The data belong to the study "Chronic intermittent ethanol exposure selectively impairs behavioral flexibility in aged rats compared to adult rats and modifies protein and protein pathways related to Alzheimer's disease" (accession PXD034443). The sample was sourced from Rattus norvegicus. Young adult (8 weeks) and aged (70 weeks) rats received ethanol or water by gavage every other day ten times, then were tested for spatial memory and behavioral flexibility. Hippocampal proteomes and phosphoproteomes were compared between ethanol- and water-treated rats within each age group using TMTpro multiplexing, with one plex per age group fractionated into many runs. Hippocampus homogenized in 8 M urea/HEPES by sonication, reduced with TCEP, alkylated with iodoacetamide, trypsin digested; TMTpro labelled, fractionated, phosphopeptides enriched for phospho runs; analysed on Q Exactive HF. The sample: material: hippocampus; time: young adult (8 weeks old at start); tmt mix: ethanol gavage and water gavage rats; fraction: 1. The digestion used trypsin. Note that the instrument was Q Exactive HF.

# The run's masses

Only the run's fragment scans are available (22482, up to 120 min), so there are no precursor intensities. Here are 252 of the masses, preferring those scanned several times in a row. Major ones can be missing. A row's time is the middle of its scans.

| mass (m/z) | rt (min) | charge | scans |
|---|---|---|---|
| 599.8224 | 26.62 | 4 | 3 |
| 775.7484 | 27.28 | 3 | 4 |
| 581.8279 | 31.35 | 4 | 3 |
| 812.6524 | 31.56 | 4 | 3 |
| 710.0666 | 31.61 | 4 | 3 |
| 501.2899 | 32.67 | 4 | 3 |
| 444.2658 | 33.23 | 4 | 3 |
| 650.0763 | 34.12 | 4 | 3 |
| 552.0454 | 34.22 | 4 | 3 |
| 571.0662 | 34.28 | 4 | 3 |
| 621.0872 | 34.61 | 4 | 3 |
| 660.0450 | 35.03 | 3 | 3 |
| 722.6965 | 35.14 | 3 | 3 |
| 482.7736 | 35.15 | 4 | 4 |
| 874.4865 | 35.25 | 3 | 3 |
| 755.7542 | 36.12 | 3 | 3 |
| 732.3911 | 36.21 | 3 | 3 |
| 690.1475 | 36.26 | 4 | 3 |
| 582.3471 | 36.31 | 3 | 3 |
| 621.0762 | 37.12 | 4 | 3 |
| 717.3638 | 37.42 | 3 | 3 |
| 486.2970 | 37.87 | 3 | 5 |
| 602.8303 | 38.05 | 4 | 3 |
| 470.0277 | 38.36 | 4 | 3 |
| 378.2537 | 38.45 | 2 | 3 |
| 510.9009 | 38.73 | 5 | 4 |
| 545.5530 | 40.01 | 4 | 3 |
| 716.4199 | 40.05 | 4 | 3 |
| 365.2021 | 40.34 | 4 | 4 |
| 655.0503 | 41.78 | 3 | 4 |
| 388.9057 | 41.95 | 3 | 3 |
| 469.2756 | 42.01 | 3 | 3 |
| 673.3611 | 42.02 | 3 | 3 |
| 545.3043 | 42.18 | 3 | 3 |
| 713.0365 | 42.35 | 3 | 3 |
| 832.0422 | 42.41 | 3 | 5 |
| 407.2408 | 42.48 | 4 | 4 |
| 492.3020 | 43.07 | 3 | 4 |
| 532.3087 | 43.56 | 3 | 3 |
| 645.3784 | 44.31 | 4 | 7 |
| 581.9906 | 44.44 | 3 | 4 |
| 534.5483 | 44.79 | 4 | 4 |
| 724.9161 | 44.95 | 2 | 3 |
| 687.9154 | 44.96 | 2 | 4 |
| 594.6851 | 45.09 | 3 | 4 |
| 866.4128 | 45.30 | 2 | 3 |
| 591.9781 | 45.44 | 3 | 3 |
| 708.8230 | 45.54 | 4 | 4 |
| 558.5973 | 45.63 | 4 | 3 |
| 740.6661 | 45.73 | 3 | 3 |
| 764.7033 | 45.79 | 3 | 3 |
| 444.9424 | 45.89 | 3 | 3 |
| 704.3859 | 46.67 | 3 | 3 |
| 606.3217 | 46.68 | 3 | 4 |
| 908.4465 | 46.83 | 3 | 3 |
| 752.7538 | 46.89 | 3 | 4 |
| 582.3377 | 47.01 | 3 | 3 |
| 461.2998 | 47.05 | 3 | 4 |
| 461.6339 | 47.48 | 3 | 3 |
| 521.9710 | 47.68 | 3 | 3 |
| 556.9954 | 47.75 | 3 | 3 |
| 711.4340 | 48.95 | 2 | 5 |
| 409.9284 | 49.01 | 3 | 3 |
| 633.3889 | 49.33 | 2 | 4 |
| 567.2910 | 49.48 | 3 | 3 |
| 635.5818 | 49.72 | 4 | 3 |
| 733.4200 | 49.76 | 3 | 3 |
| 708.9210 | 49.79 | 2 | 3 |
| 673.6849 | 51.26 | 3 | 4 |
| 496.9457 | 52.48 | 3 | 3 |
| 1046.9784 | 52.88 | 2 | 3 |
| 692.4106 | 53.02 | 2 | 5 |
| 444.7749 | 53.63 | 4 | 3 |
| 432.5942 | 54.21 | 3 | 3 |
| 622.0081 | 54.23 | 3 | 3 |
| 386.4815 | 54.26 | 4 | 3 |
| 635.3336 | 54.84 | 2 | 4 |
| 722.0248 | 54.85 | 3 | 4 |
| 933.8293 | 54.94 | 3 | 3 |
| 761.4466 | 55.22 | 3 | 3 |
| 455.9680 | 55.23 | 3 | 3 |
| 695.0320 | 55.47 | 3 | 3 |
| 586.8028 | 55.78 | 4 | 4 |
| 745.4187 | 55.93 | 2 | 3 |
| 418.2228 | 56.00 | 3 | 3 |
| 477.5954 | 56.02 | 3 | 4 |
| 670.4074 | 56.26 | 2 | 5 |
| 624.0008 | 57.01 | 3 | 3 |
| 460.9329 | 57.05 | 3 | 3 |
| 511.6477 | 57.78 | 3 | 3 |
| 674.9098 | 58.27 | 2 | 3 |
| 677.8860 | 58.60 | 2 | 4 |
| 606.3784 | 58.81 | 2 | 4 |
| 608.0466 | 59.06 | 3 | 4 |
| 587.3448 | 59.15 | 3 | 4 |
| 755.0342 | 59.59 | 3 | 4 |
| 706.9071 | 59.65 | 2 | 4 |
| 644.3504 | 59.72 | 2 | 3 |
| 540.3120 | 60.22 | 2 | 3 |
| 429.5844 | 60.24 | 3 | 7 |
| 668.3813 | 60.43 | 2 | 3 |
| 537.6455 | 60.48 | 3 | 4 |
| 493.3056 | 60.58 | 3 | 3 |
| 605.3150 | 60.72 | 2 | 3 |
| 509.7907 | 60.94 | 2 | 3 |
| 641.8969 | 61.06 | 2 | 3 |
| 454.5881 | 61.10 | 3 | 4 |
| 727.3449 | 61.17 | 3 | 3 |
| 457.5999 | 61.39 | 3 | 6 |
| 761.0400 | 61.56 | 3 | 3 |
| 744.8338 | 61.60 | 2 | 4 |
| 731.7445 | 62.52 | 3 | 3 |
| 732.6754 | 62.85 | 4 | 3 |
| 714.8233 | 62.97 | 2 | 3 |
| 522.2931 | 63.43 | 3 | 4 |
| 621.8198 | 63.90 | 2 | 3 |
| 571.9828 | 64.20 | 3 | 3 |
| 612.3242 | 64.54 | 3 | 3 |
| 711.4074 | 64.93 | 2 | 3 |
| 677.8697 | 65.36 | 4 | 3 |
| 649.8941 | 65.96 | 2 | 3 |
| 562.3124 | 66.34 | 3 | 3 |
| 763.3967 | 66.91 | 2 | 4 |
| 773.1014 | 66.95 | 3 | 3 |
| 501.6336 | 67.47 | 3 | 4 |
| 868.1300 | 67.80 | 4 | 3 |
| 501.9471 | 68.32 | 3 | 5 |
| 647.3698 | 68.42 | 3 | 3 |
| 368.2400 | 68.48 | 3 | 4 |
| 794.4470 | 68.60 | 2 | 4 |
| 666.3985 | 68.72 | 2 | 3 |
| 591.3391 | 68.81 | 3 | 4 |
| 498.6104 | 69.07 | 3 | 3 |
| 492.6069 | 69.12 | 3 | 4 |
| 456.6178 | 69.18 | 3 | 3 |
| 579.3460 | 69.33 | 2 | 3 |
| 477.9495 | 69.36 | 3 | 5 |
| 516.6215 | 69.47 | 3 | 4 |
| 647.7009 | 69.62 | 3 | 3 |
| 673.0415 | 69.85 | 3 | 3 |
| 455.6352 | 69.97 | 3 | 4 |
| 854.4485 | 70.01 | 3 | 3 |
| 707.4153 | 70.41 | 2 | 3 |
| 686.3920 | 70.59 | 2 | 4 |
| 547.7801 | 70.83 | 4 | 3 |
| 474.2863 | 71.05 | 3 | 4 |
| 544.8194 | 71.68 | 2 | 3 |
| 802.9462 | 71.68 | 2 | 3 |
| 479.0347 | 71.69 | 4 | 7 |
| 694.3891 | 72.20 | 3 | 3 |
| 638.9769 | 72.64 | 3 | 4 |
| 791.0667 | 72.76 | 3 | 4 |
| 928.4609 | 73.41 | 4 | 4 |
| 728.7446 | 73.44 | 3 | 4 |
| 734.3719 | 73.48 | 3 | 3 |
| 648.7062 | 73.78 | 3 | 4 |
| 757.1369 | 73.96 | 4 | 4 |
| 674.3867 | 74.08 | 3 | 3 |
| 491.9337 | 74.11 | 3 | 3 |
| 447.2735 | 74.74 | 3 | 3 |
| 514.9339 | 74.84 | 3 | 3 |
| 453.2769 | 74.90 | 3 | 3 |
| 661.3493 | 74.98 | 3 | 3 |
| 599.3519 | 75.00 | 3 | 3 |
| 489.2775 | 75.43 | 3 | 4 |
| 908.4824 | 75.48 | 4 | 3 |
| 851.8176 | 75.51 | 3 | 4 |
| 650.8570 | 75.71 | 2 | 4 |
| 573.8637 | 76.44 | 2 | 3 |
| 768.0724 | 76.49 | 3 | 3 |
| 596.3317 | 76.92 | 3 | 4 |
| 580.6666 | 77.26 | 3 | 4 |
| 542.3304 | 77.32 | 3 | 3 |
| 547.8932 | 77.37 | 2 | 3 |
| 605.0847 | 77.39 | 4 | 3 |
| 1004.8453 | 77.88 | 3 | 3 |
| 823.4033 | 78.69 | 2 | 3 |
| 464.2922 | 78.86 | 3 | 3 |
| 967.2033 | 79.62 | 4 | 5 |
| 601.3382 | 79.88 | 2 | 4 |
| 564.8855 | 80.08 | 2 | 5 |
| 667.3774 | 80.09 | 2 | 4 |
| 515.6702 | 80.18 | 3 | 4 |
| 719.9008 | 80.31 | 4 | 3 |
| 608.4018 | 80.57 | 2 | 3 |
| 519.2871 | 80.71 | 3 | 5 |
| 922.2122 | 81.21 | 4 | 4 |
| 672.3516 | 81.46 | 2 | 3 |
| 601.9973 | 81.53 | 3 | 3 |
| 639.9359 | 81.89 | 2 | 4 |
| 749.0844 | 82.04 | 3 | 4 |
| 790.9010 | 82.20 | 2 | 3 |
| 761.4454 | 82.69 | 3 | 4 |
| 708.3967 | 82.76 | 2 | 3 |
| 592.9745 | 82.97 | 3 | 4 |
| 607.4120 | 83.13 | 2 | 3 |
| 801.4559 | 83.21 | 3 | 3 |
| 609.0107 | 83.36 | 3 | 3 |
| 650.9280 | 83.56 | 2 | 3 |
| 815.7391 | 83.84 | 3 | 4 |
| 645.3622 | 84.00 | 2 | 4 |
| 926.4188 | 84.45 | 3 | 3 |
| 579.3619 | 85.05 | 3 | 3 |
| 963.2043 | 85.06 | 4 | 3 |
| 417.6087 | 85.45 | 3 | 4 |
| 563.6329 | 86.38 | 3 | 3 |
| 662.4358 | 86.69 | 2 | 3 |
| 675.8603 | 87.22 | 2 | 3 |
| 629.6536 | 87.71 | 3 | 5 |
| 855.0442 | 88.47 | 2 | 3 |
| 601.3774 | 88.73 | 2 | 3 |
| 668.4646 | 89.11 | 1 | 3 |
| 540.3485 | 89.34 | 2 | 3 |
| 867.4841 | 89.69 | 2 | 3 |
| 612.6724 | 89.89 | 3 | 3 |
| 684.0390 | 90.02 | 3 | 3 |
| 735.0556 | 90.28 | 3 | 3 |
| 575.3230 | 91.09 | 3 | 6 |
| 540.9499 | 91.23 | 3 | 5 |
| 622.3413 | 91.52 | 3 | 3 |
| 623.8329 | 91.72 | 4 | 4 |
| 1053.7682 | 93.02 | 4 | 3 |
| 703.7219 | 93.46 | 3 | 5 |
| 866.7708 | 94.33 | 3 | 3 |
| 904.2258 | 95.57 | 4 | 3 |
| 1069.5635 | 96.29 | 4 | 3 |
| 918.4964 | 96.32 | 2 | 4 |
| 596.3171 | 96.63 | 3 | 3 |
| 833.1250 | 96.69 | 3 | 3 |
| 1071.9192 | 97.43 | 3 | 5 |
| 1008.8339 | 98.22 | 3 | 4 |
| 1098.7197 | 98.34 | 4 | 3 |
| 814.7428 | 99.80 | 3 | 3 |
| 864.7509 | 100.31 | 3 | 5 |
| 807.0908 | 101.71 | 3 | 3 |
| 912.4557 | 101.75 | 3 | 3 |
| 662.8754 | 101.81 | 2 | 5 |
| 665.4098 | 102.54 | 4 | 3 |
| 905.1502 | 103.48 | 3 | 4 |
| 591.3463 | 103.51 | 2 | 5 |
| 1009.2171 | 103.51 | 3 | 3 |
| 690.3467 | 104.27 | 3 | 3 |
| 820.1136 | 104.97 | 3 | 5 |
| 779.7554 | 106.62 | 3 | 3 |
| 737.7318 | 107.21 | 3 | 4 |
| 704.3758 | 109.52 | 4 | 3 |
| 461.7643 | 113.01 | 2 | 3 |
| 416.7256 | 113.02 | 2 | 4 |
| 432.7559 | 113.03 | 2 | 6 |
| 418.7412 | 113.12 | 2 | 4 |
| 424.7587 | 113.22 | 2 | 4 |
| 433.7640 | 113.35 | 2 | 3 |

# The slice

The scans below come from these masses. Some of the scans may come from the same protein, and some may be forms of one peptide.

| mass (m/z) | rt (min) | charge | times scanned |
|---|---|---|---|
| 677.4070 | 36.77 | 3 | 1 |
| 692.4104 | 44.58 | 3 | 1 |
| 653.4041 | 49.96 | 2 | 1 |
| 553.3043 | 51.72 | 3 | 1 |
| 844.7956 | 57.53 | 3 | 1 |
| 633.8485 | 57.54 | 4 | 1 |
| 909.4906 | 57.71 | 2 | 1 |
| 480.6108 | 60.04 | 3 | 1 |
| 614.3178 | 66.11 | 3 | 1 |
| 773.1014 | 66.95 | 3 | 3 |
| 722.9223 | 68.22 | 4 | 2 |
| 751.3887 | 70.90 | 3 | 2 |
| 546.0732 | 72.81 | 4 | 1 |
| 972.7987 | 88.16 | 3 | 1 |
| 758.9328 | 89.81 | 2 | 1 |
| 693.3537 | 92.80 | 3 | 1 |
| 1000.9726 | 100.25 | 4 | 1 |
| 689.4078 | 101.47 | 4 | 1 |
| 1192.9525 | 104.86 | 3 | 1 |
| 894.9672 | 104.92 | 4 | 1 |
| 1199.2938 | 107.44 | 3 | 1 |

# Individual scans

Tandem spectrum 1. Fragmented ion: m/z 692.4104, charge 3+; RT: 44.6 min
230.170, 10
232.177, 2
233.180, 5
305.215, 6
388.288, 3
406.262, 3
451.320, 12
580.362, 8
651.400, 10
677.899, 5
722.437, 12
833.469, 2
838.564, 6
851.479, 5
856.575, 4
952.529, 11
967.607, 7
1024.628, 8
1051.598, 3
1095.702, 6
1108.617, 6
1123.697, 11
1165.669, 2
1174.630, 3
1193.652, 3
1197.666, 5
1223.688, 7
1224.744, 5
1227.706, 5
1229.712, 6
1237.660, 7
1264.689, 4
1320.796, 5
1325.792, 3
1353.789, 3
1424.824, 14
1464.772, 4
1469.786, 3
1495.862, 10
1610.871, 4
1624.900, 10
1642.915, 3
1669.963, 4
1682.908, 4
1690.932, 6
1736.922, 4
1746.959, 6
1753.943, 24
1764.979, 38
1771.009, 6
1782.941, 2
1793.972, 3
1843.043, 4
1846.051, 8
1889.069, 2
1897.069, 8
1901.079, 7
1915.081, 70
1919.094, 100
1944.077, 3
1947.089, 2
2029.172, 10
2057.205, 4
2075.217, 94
First choice: [TMTpro]-TK[TMTpro]Q[Deamidated]GVTEAAEK[TMTpro] (very high)
Protein: Beta-synuclein (Sncb, Q63754) (or a close relative)
Assignments:
- 305.215: whole tag
- 406.262: b1
- 451.320: y1
- 580.362: y2
- 651.400: y3
- 722.437: y4
- 833.469: y5-H2O
- 838.564: b2
- 851.479: y5
- 952.529: y6
- 967.607: b3
- 1024.628: b4
- 1051.598: y7
- 1095.702: a5
- 1108.617: y8
- 1123.697: b5
- 1224.744: b6
- 1237.660: y9
- 1325.792: a7
- 1353.789: b7
- 1424.824: b8
- 1495.862: b9
- 1624.900: b10
- 1669.963: y10
- 2075.217: prec

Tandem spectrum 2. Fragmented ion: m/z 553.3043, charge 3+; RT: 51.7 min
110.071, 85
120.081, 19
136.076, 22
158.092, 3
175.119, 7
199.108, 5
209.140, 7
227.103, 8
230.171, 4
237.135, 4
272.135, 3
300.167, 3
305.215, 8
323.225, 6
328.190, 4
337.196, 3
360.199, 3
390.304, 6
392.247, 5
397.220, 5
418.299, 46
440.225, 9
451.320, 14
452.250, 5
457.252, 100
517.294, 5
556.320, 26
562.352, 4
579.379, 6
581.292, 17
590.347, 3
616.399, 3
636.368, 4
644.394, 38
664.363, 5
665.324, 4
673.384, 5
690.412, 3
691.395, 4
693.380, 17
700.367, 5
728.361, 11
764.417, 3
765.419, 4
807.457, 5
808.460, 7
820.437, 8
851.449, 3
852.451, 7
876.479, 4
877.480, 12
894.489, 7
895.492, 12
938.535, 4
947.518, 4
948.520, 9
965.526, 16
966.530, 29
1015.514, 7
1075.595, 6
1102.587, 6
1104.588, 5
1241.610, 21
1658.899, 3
First choice: [TMTpro]-LPEYSAHVPAGGR (very high)
Protein: CRACD like (Cracdl, A0A8I6AQQ3)
Assignments:
- 110.071: Imm-H
- 136.076: Imm-Y
- 158.092: y1-NH3
- 175.119: y1
- 199.108: int PE-CO
- 209.140: int HV-CO
- 227.103: int PE
- 237.135: int HV
- 272.135: y3-NH3
- 305.215: whole tag
- 360.199: y4
- 390.304: a1
- 418.299: b1
- 440.225: y5-NH3
- 457.252: y5
- 556.320: y6
- 616.399: a3
- 644.394: b3
- 693.380: y7
- 764.417: y8
- 807.457: b4
- 851.449: y9
- 876.479: b5-H2O
- 894.489: b5
- 947.518: b6-H2O
- 965.526: b6
- 1102.587: b7

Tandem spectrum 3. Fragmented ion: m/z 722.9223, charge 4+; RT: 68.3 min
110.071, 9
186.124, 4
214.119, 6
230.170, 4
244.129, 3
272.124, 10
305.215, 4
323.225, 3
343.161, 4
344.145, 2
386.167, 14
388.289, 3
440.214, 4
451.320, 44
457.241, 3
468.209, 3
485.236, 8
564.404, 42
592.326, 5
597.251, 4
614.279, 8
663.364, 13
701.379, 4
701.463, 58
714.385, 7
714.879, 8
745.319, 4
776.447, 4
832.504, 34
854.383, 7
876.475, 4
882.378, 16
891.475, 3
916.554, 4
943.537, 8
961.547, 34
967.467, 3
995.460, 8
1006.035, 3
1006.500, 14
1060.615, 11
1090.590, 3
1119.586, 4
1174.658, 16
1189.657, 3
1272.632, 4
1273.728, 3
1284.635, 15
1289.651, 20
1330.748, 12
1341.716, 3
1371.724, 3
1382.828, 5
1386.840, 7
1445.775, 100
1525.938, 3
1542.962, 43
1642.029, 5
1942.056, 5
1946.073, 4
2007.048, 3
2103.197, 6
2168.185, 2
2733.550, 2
First choice: [TMTpro]-SEAALDDLQVPPK[TMTpro]PPDRK[TMTpro] (very high)
Protein: CRACD like (Cracdl, A0A8I6AQQ3)
Assignments:
- 305.215: whole tag
- 451.320: y1
- 592.326: b3
- 663.364: b4
- 776.447: b5
- 891.475: b6
- 916.554: y5
- 1006.500: b7
- 1119.586: b8
- 1525.938: y8-NH3
- 1542.962: y8
- 1642.029: y9

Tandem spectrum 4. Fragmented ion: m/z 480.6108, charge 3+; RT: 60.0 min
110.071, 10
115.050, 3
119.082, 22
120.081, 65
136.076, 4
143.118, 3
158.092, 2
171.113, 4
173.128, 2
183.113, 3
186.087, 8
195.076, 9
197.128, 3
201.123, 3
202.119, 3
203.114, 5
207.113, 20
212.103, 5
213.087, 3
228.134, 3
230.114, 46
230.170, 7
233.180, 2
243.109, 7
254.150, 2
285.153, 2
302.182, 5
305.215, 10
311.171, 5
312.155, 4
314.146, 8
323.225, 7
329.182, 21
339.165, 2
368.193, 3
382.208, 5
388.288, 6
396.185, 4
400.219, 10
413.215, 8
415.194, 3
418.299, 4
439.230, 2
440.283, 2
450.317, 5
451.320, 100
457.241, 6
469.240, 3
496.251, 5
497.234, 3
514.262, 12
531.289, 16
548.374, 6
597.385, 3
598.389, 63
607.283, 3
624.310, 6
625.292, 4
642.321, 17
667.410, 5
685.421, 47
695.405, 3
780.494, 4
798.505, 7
First choice: TQVAGGQLSFK[TMTpro] (very high)
Protein: Ran GTPase-activating protein 1 (Rangap1, A0A0G2K5R3)
Assignments:
- 115.050: int GG
- 120.081: Imm-F
- 143.118: int VA-CO
- 158.092: int GQ-CO
- 171.113: int VA
- 173.128: int LS-CO
- 183.113: int LS-H2O
- 186.087: int GQ
- 201.123: int LS
- 202.119: a2
- 212.103: b2-H2O
- 213.087: b2-NH3
- 228.134: int QV
- 230.114: b2
- 243.109: int GGQ
- 305.215: whole tag
- 311.171: b3-H2O
- 312.155: b3-NH3
- 314.146: int AGGQ
- 329.182: b3
- 382.208: b4-H2O
- 400.219: b4
- 439.230: b5-H2O
- 451.320: y1
- 457.241: b5
- 496.251: b6-H2O
- 497.234: b6-NH3
- 514.262: b6
- 598.389: y2
- 624.310: b7-H2O
- 625.292: b7-NH3
- 642.321: b7
- 667.410: y3-H2O
- 685.421: y3
- 780.494: y4-H2O
- 798.505: y4

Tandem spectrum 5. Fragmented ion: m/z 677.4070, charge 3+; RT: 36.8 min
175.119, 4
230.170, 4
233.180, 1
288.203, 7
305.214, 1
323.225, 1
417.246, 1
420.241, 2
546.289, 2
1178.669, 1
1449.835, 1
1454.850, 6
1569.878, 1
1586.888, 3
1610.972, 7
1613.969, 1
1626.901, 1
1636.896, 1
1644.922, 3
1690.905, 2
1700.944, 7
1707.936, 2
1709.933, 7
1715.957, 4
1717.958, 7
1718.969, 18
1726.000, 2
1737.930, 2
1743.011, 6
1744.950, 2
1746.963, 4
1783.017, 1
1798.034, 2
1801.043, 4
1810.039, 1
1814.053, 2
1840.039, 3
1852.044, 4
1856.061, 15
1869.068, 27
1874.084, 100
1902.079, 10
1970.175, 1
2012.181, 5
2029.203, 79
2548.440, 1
First choice: [TMTpro]-DK[TMTpro]AK[TMTpro]EEELR (high)
Protein: KH domain-containing, RNA-binding, signal transduction-associated protein 1 (Khdrbs1, Q91V33) (or a close relative)
Assignments:
- 175.119: y1
- 288.203: y2
- 305.214: whole tag
- 417.246: y3
- 420.241: b1
- 546.289: y4
- 1178.669: y7
- 1610.972: y8
- 1613.969: b6
- 1743.011: b7

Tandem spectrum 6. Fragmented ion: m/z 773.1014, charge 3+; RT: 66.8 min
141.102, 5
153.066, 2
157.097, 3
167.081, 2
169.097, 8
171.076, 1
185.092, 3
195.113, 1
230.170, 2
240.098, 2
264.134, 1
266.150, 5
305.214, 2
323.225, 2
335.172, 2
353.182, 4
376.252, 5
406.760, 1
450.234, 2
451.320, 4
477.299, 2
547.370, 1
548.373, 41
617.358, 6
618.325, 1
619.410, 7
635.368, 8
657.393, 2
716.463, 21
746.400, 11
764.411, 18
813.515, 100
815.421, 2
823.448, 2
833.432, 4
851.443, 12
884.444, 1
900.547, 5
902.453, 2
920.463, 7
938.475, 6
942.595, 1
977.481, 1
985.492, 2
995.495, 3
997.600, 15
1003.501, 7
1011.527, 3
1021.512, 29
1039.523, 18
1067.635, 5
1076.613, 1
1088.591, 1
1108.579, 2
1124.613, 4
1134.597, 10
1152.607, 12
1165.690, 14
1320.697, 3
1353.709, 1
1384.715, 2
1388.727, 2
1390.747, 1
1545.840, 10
First choice: [TMTpro]-ATGTESSTIPAPSPPAPK[TMTpro] (very high)
Protein: CRACD like (Cracdl, A0A8I6AQQ3)
Assignments:
- 141.102: int PA-CO
- 157.097: int PS-CO
- 167.081: int PS-H2O
- 169.097: int PA
- 185.092: int PS
- 195.113: int PP
- 266.150: int PAP
- 305.214: whole tag
- 353.182: int PAPS
- 376.252: b1
- 450.234: int PAPSP
- 451.320: y1
- 477.299: b2
- 548.373: y2
- 617.358: b4-H2O
- 619.410: y3
- 635.368: b4
- 716.463: y4
- 746.400: b5-H2O
- 764.411: b5
- 813.515: y5
- 823.448: a6
- 833.432: b6-H2O
- 851.443: b6
- 900.547: y6
- 920.463: b7-H2O
- 938.475: b7
- 997.600: y7
- 1011.527: a8
- 1021.512: b8-H2O
- 1039.523: b8
- 1124.613: a9
- 1134.597: b9-H2O
- 1152.607: b9
- 1165.690: y9
- 1320.697: b11

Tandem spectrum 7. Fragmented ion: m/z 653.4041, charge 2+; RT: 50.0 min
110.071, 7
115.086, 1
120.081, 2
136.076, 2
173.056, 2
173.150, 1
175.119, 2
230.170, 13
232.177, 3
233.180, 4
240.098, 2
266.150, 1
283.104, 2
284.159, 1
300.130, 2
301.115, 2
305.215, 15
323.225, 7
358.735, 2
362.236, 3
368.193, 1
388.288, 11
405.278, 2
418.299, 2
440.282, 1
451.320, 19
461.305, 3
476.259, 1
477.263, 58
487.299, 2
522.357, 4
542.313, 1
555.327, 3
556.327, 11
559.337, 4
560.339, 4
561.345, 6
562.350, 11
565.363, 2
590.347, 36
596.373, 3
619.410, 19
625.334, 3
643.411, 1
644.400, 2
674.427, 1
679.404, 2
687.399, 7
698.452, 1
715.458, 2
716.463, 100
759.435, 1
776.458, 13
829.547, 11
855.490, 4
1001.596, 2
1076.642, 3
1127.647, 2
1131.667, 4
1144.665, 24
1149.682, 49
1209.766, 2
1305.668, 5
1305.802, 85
First choice: [TMTpro]-GDIPPAK[TMTpro] (very high)
Protein: CRACD like (Cracdl, A0A8I6AQQ3)
Assignments:
- 266.150: int PPA
- 305.215: whole tag
- 358.735: y4++
- 362.236: b1
- 451.320: y1
- 477.263: b2
- 522.357: y2
- 562.350: a3
- 590.347: b3
- 619.410: y3
- 644.400: prec-H2O++
- 687.399: b4
- 698.452: y4-H2O
- 716.463: y4
- 829.547: y5
- 855.490: b6
- 1305.802: prec

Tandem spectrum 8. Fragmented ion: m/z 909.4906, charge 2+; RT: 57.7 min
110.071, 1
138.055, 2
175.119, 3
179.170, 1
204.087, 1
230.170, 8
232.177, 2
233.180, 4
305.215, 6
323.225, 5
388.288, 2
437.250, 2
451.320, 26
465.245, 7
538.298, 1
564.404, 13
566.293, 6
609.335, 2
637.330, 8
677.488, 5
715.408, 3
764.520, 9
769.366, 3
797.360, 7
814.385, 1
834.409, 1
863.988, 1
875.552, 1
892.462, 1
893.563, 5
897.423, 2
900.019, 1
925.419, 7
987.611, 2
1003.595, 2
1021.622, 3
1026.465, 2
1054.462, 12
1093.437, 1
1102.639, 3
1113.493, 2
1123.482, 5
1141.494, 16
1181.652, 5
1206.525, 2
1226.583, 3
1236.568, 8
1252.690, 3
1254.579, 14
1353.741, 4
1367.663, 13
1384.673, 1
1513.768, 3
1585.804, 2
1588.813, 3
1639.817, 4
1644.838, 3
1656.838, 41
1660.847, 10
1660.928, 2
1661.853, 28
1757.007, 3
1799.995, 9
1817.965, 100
First choice: [TMTpro]-C[Carbamidomethyl]TAC[Carbamidomethyl]QESIIK[TMTpro] (very high)
Protein: TNF receptor-associated factor (Traf3, A0A0G2K7X2)
Assignments:
- 305.215: whole tag
- 437.250: a1
- 451.320: y1
- 465.245: b1
- 538.298: a2
- 564.404: y2
- 566.293: b2
- 609.335: a3
- 637.330: b3
- 677.488: y3
- 764.520: y4
- 769.366: a4
- 797.360: b4
- 875.552: y5-H2O
- 893.563: y5
- 897.423: a5
- 925.419: b5
- 1021.622: y6
- 1026.465: a6
- 1054.462: b6
- 1113.493: a7
- 1123.482: b7-H2O
- 1141.494: b7
- 1181.652: y7
- 1226.583: a8
- 1236.568: b8-H2O
- 1252.690: y8
- 1254.579: b8
- 1353.741: y9
- 1367.663: b9
- 1817.965: prec

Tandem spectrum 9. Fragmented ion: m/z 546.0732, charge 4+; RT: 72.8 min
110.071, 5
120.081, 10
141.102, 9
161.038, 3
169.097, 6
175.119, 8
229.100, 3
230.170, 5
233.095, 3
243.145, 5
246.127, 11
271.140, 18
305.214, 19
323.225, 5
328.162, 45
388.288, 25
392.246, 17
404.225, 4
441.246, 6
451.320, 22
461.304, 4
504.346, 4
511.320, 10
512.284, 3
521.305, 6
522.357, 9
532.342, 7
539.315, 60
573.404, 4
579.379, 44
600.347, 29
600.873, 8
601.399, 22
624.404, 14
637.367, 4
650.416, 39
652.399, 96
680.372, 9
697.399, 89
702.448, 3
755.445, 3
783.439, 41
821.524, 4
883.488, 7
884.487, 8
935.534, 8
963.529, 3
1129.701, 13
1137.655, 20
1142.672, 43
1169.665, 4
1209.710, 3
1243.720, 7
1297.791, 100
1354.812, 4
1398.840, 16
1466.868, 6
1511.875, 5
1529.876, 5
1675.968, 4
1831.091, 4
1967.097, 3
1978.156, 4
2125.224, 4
First choice: [TMTpro]-SFLMTPAK[TMTpro]PPVTQR (very high)
Protein: CRACD like (Cracdl, A0A8I6AQQ3)
Assignments:
- 120.081: Imm-F
- 141.102: int PA-CO
- 169.097: int PA
- 175.119: y1
- 233.095: int MT
- 243.145: y4-H2O++
- 305.214: whole tag
- 392.246: b1
- 404.225: y3
- 504.346: int AK[TMTpro]
- 511.320: a2
- 521.305: b2-H2O
- 539.315: b2
- 600.347: y5
- 600.873: y8++
- 601.399: int PAK[TMTpro]
- 624.404: a3
- 652.399: b3
- 680.372: y6-NH3
- 697.399: y6
- 702.448: int TPAK[TMTpro]
- 755.445: a4
- 783.439: b4
- 884.487: b5
- 963.529: b6-H2O
- 1129.701: y7
- 1297.791: y9
- 1398.840: y10
- 1466.868: b8-H2O
- 1511.875: y11-H2O
- 1529.876: y11

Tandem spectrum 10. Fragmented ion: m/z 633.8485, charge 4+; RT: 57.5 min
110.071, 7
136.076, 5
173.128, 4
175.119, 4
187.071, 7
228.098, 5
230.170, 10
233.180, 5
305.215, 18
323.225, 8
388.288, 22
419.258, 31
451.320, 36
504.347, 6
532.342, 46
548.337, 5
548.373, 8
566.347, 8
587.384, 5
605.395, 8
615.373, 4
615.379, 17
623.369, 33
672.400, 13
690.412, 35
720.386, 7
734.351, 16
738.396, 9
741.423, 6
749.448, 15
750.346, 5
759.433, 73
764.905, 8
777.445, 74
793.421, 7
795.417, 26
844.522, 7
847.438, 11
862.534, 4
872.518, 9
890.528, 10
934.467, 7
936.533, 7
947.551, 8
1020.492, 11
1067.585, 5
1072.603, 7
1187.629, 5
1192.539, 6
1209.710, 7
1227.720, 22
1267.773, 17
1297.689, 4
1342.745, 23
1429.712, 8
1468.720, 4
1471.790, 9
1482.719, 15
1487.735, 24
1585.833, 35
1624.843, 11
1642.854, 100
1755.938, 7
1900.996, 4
First choice: [TMTpro]-NLTGSLGGGEDK[TMTpro]GDGDK[TMTpro] (very high)
Protein: Complexin 3 (Cplx3, D4ABY0)
Assignments:
- 187.071: int GE
- 305.215: whole tag
- 419.258: b1
- 451.320: y1
- 504.347: a2
- 532.342: b2
- 548.337: y2-H2O
- 566.347: y2
- 605.395: a3
- 615.379: b3-H2O
- 623.369: y3
- 672.400: b4-H2O
- 690.412: b4
- 720.386: y4-H2O
- 738.396: y4
- 749.448: a5
- 759.433: b5-H2O
- 764.905: y9++
- 777.445: b5
- 793.421: y10++
- 795.417: y5
- 862.534: a6
- 872.518: b6-H2O
- 890.528: b6
- 947.551: b7
- 1209.710: y6-H2O
- 1227.720: y6
- 1342.745: y7
- 1471.790: y8
- 1585.833: y10
- 1624.843: y11-H2O
- 1642.854: y11
- 1755.938: y12

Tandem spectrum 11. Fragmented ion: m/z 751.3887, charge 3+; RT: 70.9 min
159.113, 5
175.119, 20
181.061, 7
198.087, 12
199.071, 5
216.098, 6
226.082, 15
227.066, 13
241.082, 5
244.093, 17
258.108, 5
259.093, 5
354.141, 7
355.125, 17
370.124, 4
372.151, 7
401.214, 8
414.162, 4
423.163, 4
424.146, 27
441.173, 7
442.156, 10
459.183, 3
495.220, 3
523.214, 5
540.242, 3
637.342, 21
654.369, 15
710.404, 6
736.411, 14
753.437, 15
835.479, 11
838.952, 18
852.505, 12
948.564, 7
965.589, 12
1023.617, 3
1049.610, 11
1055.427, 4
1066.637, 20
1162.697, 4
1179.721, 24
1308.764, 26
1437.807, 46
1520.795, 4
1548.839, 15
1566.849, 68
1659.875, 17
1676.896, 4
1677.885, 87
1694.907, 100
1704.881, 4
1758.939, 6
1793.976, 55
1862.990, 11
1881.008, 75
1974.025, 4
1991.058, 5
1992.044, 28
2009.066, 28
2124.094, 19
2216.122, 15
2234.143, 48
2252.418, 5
First choice: QDQSVQEEELTLVVPRPER (very high)
Protein: CRACD like (Cracdl, A0A8I6AQQ3)
Assignments:
- 175.119: y1
- 216.098: a2
- 226.082: b2-H2O
- 227.066: b2-NH3
- 241.082: int EE-H2O
- 244.093: b2
- 258.108: int QE
- 259.093: int EE
- 354.141: b3-H2O
- 355.125: b3-NH3
- 372.151: b3
- 401.214: y3
- 441.173: b4-H2O
- 442.156: b4-NH3
- 459.183: b4
- 540.242: b5-H2O
- 637.342: y5-NH3
- 654.369: y5
- 710.404: y12-H2O++
- 736.411: y6-NH3
- 753.437: y6
- 835.479: y7-NH3
- 838.952: y14-H2O++
- 852.505: y7
- 948.564: y8-NH3
- 965.589: y8
- 1049.610: y9-NH3
- 1055.427: b9-H2O
- 1066.637: y9
- 1162.697: y10-NH3
- 1179.721: y10
- 1308.764: y11
- 1437.807: y12
- 1548.839: y13-H2O
- 1566.849: y13
- 1676.896: y14-H2O
- 1677.885: y14-NH3
- 1694.907: y14
- 1793.976: y15
- 1862.990: y16-H2O
- 1881.008: y16
- 1991.058: y17-H2O
- 1992.044: y17-NH3
- 2009.066: y17
- 2124.094: y18

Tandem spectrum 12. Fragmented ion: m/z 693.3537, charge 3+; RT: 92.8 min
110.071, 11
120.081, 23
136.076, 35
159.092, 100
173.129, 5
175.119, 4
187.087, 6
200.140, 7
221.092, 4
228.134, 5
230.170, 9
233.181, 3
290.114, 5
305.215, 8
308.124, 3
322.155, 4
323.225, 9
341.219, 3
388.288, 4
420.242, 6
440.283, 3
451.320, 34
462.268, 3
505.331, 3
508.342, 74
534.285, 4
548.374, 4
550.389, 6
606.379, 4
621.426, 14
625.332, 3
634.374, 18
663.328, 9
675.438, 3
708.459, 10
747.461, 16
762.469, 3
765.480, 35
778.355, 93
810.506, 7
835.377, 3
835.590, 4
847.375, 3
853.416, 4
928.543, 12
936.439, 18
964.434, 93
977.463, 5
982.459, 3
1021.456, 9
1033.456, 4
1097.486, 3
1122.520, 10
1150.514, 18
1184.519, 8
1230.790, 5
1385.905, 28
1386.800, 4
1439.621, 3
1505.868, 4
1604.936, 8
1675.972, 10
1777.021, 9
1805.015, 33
First choice: [TMTpro]-DNEDWWYGSLGK[TMTpro] (very high)
Protein: Jouberin (Ahi1, Q6DTM3)
Assignments:
- 136.076: Imm-Y
- 159.092: Imm-W
- 221.092: int YG
- 290.114: int YGS-H2O
- 305.215: whole tag
- 308.124: int YGS
- 420.242: b1
- 451.320: y1
- 508.342: y2
- 534.285: b2
- 621.426: y3
- 663.328: b3
- 708.459: y4
- 765.480: y5
- 778.355: b4
- 928.543: y6
- 936.439: a5
- 964.434: b5
- 1122.520: a6
- 1150.514: b6
- 1439.621: b9-H2O

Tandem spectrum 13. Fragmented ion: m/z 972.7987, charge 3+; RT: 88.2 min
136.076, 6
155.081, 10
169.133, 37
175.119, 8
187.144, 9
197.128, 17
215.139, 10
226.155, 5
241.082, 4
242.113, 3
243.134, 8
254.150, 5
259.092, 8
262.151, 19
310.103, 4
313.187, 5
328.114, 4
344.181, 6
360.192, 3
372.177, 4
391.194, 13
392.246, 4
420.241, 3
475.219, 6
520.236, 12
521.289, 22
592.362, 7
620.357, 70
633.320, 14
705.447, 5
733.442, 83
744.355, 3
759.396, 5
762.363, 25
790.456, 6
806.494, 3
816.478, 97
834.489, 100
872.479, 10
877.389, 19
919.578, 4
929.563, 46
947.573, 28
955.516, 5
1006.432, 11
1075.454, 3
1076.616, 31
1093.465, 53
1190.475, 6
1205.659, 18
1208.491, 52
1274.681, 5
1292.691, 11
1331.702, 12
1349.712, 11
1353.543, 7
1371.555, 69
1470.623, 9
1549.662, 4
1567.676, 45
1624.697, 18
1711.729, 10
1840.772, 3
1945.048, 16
First choice: [TMTpro]-SEVITIEESGPVYDSEDELEESR (very high)
Protein: CRACD like (Cracdl, A0A8I6AQQ3)
Assignments:
- 136.076: Imm-Y
- 155.081: int GP
- 169.133: int PV-CO
- 175.119: y1
- 187.144: int IT-CO
- 197.128: int PV
- 215.139: int IT
- 241.082: int EE-H2O
- 242.113: int SGP
- 243.134: int IE
- 254.150: int GPV
- 259.092: int EE
- 262.151: y2
- 344.181: int TIE
- 360.192: int PVY
- 372.177: int IEE
- 391.194: y3
- 392.246: b1
- 475.219: int PVYD
- 520.236: y4
- 521.289: b2
- 592.362: a3
- 620.357: b3
- 633.320: y5
- 705.447: a4
- 733.442: b4
- 744.355: y6-H2O
- 762.363: y6
- 806.494: a5
- 816.478: b5-H2O
- 834.489: b5
- 877.389: y7
- 919.578: a6
- 929.563: b6-H2O
- 947.573: b6
- 1006.432: y8
- 1075.454: y9-H2O
- 1076.616: b7
- 1093.465: y9
- 1190.475: y10-H2O
- 1205.659: b8
- 1208.491: y10
- 1274.681: b9-H2O
- 1292.691: b9
- 1331.702: b10-H2O
- 1349.712: b10
- 1353.543: y11-H2O
- 1371.555: y11
- 1470.623: y12
- 1549.662: y13-H2O
- 1567.676: y13
- 1624.697: y14
- 1711.729: y15
- 1840.772: y16

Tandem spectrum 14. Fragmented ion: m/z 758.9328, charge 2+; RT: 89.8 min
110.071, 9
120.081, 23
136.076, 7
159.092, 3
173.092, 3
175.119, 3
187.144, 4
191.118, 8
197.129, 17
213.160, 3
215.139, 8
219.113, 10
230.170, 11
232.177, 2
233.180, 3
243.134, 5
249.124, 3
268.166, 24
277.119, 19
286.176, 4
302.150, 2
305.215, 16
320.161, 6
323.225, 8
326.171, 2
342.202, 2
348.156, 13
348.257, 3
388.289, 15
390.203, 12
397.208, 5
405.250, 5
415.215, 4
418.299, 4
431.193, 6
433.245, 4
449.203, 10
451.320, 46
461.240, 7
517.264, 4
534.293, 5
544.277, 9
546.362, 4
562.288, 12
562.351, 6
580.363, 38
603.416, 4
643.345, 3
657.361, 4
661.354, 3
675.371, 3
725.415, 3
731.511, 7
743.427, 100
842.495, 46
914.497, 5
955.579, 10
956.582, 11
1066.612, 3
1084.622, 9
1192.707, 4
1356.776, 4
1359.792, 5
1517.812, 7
First choice: LTAFELVYEK[TMTpro] (very high)
Protein: Methylthioribose-1-phosphate isomerase (Mri1, Q5HZE4)
Assignments:
- 120.081: Imm-F
- 136.076: Imm-Y
- 173.092: int TA
- 187.144: a2
- 191.118: int AF-CO
- 197.129: b2-H2O
- 213.160: int LV
- 215.139: b2
- 219.113: int AF
- 243.134: int EL
- 249.124: int FE-CO
- 268.166: b3-H2O
- 277.119: int FE
- 286.176: b3
- 302.150: int TAF-H2O
- 305.215: whole tag
- 320.161: int TAF
- 342.202: int ELV
- 348.156: int AFE
- 390.203: int FEL
- 405.250: a4
- 433.245: b4
- 449.203: int TAFE
- 451.320: y1
- 461.240: int AFEL
- 534.293: a5
- 544.277: b5-H2O
- 562.288: b5
- 562.351: y2-H2O
- 580.363: y2
- 657.361: b6-H2O
- 675.371: b6
- 725.415: y3-H2O
- 743.427: y3
- 842.495: y4
- 955.579: y5
- 956.582: y5 iso1
- 1066.612: y6-H2O
- 1084.622: y6

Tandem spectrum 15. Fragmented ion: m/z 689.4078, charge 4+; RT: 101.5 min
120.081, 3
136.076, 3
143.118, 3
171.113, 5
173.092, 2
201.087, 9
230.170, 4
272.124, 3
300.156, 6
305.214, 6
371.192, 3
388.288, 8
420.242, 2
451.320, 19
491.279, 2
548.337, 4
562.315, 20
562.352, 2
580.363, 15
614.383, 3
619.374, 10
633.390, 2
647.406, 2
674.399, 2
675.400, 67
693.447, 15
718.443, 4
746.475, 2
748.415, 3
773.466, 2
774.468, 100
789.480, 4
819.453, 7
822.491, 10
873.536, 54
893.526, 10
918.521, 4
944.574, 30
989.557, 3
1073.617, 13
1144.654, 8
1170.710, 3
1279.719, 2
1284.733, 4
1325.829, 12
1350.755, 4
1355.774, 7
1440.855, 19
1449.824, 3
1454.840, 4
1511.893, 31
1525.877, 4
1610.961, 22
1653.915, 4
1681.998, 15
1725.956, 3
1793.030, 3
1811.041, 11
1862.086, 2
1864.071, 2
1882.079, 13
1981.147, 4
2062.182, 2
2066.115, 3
First choice: [TMTpro]-DAALVVAEAVADK[TMTpro]AELEK[TMTpro] (very high)
Protein: Ran GTPase-activating protein 1 (Rangap1, A0A0G2K5R3)
Assignments:
- 143.118: int VA-CO
- 171.113: int VA
- 173.092: int AE-CO
- 201.087: int AE
- 272.124: int AEA
- 300.156: int VAE
- 305.214: whole tag
- 371.192: int VAEA
- 420.242: b1
- 451.320: y1
- 491.279: b2
- 548.337: int DK[TMTpro]
- 562.315: b3
- 562.352: y2-H2O
- 580.363: y2
- 619.374: int ADK[TMTpro]
- 633.390: int K[TMTpro]AE
- 647.406: a4
- 675.400: b4
- 693.447: y3
- 718.443: int VADK[TMTpro]
- 746.475: a5
- 748.415: int DK[TMTpro]AE
- 774.468: b5
- 822.491: y4
- 873.536: b6
- 893.526: y5
- 944.574: b7
- 1073.617: b8
- 1144.654: b9
- 1325.829: y6
- 1440.855: y7
- 1511.893: y8
- 1610.961: y9
- 1681.998: y10
- 1793.030: y11-H2O
- 1811.041: y11
- 1862.086: b13
- 1864.071: y12-H2O
- 1882.079: y12
- 1981.147: y13
- 2062.182: b15

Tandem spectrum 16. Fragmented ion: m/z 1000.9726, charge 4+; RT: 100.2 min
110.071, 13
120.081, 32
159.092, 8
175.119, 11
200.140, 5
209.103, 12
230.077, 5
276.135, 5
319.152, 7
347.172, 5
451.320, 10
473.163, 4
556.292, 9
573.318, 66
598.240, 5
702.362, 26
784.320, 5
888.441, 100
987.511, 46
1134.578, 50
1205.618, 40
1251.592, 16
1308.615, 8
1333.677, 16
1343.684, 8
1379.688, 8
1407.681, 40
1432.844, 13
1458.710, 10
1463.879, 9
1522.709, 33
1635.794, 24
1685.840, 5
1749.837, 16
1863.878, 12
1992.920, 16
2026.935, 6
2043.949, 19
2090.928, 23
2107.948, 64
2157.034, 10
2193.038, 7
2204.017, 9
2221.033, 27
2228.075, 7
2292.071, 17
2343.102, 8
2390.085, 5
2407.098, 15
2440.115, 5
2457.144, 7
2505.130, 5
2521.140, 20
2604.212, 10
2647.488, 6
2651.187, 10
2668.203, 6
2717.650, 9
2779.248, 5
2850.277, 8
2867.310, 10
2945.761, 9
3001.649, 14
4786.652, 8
First choice: [TMTpro]-HAQGGM[Oxidation]WYGVDINNEDIADNFQAFVWEPAMVR (very high)
Protein: T-complex protein 1 subunit eta (Cct7, A0A8I6AR12)
Assignments:
- 110.071: Imm-H
- 120.081: Imm-F
- 159.092: Imm-W
- 175.119: y1
- 230.077: int DN
- 276.135: int FQ
- 347.172: int FQA
- 473.163: int NNED
- 556.292: y5-NH3
- 573.318: y5
- 702.362: y6
- 888.441: y7
- 987.511: y8
- 1134.578: y9
- 1205.618: y10
- 1251.592: b8
- 1308.615: b9
- 1333.677: y11
- 1343.684: b10-CH4SO
- 1379.688: a10
- 1407.681: b10
- 1458.710: b11-CH4SO
- 1522.709: b11
- 1635.794: b12
- 1685.840: b13-CH4SO
- 1749.837: b13
- 1863.878: b14
- 1992.920: b15
- 2043.949: b16-CH4SO
- 2090.928: b16-NH3
- 2107.948: b16
- 2157.034: b17-CH4SO
- 2193.038: a17
- 2204.017: b17-NH3
- 2221.033: b17
- 2228.075: b18-CH4SO
- 2292.071: b18
- 2343.102: b19-CH4SO
- 2390.085: b19-NH3
- 2407.098: b19
- 2457.144: b20-CH4SO
- 2521.140: b20
- 2604.212: b21-CH4SO
- 2651.187: b21-NH3
- 2668.203: b21
- 2779.248: b22-NH3
- 2850.277: b23-NH3
- 2867.310: b23

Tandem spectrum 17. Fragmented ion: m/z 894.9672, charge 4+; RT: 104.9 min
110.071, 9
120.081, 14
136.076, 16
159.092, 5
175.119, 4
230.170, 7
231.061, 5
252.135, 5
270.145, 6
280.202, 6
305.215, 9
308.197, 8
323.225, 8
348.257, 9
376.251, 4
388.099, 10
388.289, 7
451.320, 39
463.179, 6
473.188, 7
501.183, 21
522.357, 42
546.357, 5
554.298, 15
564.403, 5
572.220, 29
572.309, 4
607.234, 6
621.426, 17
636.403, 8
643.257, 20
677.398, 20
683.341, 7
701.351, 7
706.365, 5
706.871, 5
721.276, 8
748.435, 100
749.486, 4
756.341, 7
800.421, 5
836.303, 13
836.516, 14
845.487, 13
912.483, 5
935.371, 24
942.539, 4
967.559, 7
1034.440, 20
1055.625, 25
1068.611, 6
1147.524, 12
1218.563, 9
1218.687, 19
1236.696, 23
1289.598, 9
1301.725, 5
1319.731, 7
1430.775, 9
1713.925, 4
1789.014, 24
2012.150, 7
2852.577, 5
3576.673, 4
First choice: [TMTpro]-AIGMAPPIYTEVLEYDDGTPATMSQVAK[TMTpro] (very high)
Protein: Cytochrome c-1 (Cyc1, D3ZFQ8)
Assignments:
- 136.076: Imm-Y
- 231.061: int DD
- 252.135: int TPA-H2O
- 270.145: int TPA
- 305.215: whole tag
- 308.197: int PPI
- 348.257: a1
- 376.251: b1
- 451.320: y1
- 522.357: y2
- 546.357: b3
- 572.309: int PPIYT
- 621.426: y3
- 677.398: b4
- 701.351: int PPIYTE
- 748.435: b5
- 749.486: y4
- 836.516: y5
- 845.487: b6
- 942.539: b7
- 967.559: y6
- 1055.625: b8
- 1068.611: y7
- 1218.687: b9
- 1236.696: y9
- 1301.725: b10-H2O
- 1319.731: b10
- 1430.775: b11-H2O

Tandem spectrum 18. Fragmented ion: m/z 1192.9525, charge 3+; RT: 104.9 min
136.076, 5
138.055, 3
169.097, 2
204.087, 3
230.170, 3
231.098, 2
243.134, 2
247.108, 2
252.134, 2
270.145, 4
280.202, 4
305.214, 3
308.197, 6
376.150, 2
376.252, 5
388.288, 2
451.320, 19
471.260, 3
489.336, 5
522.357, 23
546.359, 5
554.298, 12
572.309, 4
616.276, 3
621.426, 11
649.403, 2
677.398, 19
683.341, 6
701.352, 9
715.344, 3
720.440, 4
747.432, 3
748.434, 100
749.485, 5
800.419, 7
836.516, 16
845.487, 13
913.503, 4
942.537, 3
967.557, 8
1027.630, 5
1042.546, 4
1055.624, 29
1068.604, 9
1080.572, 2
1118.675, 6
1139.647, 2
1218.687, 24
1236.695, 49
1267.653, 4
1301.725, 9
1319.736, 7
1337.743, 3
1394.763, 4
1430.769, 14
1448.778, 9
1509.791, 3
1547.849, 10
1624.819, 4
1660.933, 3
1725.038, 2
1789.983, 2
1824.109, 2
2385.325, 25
Same neutral mass as scan 17, in a different charge state and at about the same time. The peaks in common include that scan's y1, y2, y3, y4, y5, y6, y7 and y9.
First choice: [TMTpro]-AIGMAPPIYTEVLEYDDGTPATMSQVAK[TMTpro] (very high)
Protein: Cytochrome c-1 (Cyc1, D3ZFQ8)
Assignments:
- 136.076: Imm-Y
- 169.097: int AP
- 231.098: int TE
- 243.134: int LE
- 252.134: int TPA-H2O
- 270.145: int TPA
- 305.214: whole tag
- 308.197: int PPI
- 376.252: b1
- 451.320: y1
- 471.260: int PPIY
- 489.336: b2
- 522.357: y2
- 546.359: b3
- 572.309: int PPIYT
- 616.276: int PATMSQ
- 621.426: y3
- 649.403: a4
- 677.398: b4
- 701.352: int PPIYTE
- 720.440: a5
- 748.434: b5
- 749.485: y4
- 836.516: y5
- 845.487: b6
- 942.537: b7
- 967.557: y6
- 1027.630: a8
- 1055.624: b8
- 1068.604: y7
- 1139.647: y8
- 1218.687: b9
- 1236.695: y9
- 1301.725: b10-H2O
- 1319.736: b10
- 1337.743: y10
- 1394.763: y11
- 1430.769: b11-H2O
- 1448.778: b11
- 1509.791: y12
- 1547.849: b12
- 1624.819: y13
- 1660.933: b13
- 1789.983: b14

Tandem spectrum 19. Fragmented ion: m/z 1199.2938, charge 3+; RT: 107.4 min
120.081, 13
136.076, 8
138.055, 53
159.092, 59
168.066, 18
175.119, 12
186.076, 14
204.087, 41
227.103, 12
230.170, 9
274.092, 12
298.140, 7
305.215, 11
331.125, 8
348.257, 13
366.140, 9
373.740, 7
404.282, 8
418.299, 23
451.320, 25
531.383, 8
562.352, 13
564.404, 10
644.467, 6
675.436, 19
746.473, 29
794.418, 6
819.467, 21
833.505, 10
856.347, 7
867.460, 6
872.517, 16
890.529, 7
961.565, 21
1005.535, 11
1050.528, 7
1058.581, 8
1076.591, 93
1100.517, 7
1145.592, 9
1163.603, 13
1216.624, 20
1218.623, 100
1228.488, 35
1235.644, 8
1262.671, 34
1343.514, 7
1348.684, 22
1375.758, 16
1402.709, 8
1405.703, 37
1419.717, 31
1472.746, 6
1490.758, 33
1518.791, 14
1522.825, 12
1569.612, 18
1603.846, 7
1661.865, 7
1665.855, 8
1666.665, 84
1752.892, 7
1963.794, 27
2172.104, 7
First choice: [TMTpro]-LGSWAGEGTAGGAALGALSFLWPAGGAAATGGLGYR (high)
Protein: Immunity-related GTPase Q (Irgq, A0ABK0M2S5)
Assignments:
- 120.081: Imm-F
- 136.076: Imm-Y
- 159.092: Imm-W
- 175.119: y1
- 305.215: whole tag
- 418.299: b1
- 562.352: b3
- 794.418: y8
- 819.467: b5
- 1005.535: b7
- 1050.528: y12
- 1145.592: b9-H2O
- 1163.603: b9
- 1216.624: b10-H2O
- 1218.623: y14
- 1348.684: b12
- 1419.717: b13
- 1472.746: b14-H2O
- 1490.758: b14
- 1603.846: b15

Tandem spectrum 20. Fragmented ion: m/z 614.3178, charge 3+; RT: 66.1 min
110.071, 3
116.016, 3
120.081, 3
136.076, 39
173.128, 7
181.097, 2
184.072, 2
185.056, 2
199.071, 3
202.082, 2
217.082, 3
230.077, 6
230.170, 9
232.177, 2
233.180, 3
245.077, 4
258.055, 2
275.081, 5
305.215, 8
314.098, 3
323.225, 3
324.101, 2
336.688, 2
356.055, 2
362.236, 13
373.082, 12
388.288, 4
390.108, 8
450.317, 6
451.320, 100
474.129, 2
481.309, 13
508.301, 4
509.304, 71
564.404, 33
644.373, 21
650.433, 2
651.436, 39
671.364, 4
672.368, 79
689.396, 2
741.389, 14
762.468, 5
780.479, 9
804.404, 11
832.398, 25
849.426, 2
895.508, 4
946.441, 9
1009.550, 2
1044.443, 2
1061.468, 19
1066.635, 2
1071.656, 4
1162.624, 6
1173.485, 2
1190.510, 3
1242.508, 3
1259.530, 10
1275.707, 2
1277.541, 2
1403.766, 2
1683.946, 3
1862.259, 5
First choice: [TMTpro]-GFYC[Carbamidomethyl]NDESIK[TMTpro] (very high)
Protein: Phospholipid phosphatase 3 (Plpp3, P97544)
Assignments:
- 120.081: Imm-F
- 136.076: Imm-Y
- 199.071: int ES-H2O
- 202.082: int ND-CO
- 217.082: int ES
- 230.077: int ND
- 245.077: int DE
- 275.081: int C[Carbamidomethyl]N
- 305.215: whole tag
- 324.101: int YC[Carbamidomethyl]
- 362.236: b1
- 390.108: int C[Carbamidomethyl]ND
- 451.320: y1
- 481.309: a2
- 509.304: b2
- 564.404: y2
- 644.373: a3
- 651.436: y3
- 672.368: b3
- 762.468: y4-H2O
- 780.479: y4
- 804.404: a4
- 832.398: b4
- 895.508: y5
- 946.441: b5
- 1009.550: y6
- 1044.443: b6-NH3
- 1061.468: b6
- 1173.485: b7-NH3
- 1190.510: b7
- 1259.530: b8-H2O
- 1277.541: b8

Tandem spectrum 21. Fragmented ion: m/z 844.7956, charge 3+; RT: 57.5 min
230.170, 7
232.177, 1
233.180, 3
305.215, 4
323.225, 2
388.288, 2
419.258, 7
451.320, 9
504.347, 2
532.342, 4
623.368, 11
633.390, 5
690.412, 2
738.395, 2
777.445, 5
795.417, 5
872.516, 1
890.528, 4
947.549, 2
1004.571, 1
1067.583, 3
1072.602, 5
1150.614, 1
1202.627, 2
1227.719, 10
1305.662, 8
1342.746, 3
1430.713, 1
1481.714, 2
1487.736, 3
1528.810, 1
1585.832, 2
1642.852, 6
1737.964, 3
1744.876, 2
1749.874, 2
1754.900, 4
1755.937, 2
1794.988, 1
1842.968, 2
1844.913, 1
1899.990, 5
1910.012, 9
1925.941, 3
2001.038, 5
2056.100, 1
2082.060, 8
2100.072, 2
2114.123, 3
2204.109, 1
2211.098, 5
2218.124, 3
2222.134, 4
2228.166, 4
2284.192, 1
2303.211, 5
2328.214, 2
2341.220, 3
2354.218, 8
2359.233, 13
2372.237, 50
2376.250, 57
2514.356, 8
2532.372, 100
Same neutral mass as scan 10, in a different charge state and at about the same time. Shared peaks include scan 10's y3, y4, y5, y6, y7, y10, y11 and y12.
First choice: [TMTpro]-NLTGSLGGGEDK[TMTpro]GDGDK[TMTpro] (very high)
Protein: Complexin 3 (Cplx3, D4ABY0)
Assignments:
- 305.215: whole tag
- 419.258: b1
- 451.320: y1
- 504.347: a2
- 532.342: b2
- 623.368: y3
- 633.390: b3
- 690.412: b4
- 738.395: y4
- 777.445: b5
- 795.417: y5
- 872.516: b6-H2O
- 890.528: b6
- 947.549: b7
- 1004.571: b8
- 1227.719: y6
- 1305.662: b11
- 1342.746: y7
- 1528.810: y9
- 1585.832: y10
- 1642.852: y11
- 1737.964: b12
- 1755.937: y12
- 1794.988: b13
- 1842.968: y13
- 1899.990: y14
- 1910.012: b14
- 2001.038: y15
- 2082.060: b16
- 2114.123: y16
- 2532.372: prec

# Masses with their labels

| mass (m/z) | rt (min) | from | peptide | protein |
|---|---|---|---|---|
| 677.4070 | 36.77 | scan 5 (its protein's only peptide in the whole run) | [TMTpro]-DK[TMTpro]AK[TMTpro]EEELR | Khdrbs1 (or a close relative) (rests on one peptide) |
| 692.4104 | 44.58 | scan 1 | [TMTpro]-TK[TMTpro]Q[Deamidated]GVTEAAEK[TMTpro] | Sncb (or a close relative) |
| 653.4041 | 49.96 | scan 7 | [TMTpro]-GDIPPAK[TMTpro] | Cracdl |
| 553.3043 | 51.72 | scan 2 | [TMTpro]-LPEYSAHVPAGGR | Cracdl |
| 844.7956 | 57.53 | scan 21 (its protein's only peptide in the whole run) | [TMTpro]-NLTGSLGGGEDK[TMTpro]GDGDK[TMTpro] | Cplx3 (rests on one peptide) |
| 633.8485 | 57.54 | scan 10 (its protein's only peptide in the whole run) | [TMTpro]-NLTGSLGGGEDK[TMTpro]GDGDK[TMTpro] | Cplx3 (rests on one peptide) |
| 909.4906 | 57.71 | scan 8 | [TMTpro]-C[Carbamidomethyl]TAC[Carbamidomethyl]QESIIK[TMTpro] | Traf3 |
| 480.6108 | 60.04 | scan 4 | TQVAGGQLSFK[TMTpro] | Rangap1 |
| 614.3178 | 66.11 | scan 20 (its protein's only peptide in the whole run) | [TMTpro]-GFYC[Carbamidomethyl]NDESIK[TMTpro] | Plpp3 (rests on one peptide) |
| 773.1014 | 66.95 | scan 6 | [TMTpro]-ATGTESSTIPAPSPPAPK[TMTpro] | Cracdl |
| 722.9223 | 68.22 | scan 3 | [TMTpro]-SEAALDDLQVPPK[TMTpro]PPDRK[TMTpro] | Cracdl |
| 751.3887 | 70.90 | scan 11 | QDQSVQEEELTLVVPRPER | Cracdl |
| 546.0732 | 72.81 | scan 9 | [TMTpro]-SFLMTPAK[TMTpro]PPVTQR | Cracdl |
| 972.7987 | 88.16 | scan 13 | [TMTpro]-SEVITIEESGPVYDSEDELEESR | Cracdl |
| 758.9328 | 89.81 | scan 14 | LTAFELVYEK[TMTpro] | Mri1 |
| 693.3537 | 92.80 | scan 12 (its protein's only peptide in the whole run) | [TMTpro]-DNEDWWYGSLGK[TMTpro] | Ahi1 (rests on one peptide) |
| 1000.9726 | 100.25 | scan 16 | [TMTpro]-HAQGGM[Oxidation]WYGVDINNEDIADNFQAFVWEPAMVR | Cct7 |
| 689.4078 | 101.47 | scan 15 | [TMTpro]-DAALVVAEAVADK[TMTpro]AELEK[TMTpro] | Rangap1 |
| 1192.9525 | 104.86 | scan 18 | [TMTpro]-AIGMAPPIYTEVLEYDDGTPATMSQVAK[TMTpro] | Cyc1 |
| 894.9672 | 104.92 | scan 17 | [TMTpro]-AIGMAPPIYTEVLEYDDGTPATMSQVAK[TMTpro] | Cyc1 |
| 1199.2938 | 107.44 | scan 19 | [TMTpro]-LGSWAGEGTAGGAALGALSFLWPAGGAAATGGLGYR | Irgq |

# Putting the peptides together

- Scans 2, 3, 6, 7, 9, 11 and 13: 7 peptides of CRACD like (Cracdl, A0A8I6AQQ3). These scans cover residues 88-110, 643-649, 665-701, 788-800, 812-829 and 1078-1091 of its 1160 residues.
- Scans 4 and 15: 2 peptides of Ran GTPase-activating protein 1 (Rangap1, A0A0G2K5R3). These scans cover residues 64-74 and 356-373 of its 634 residues.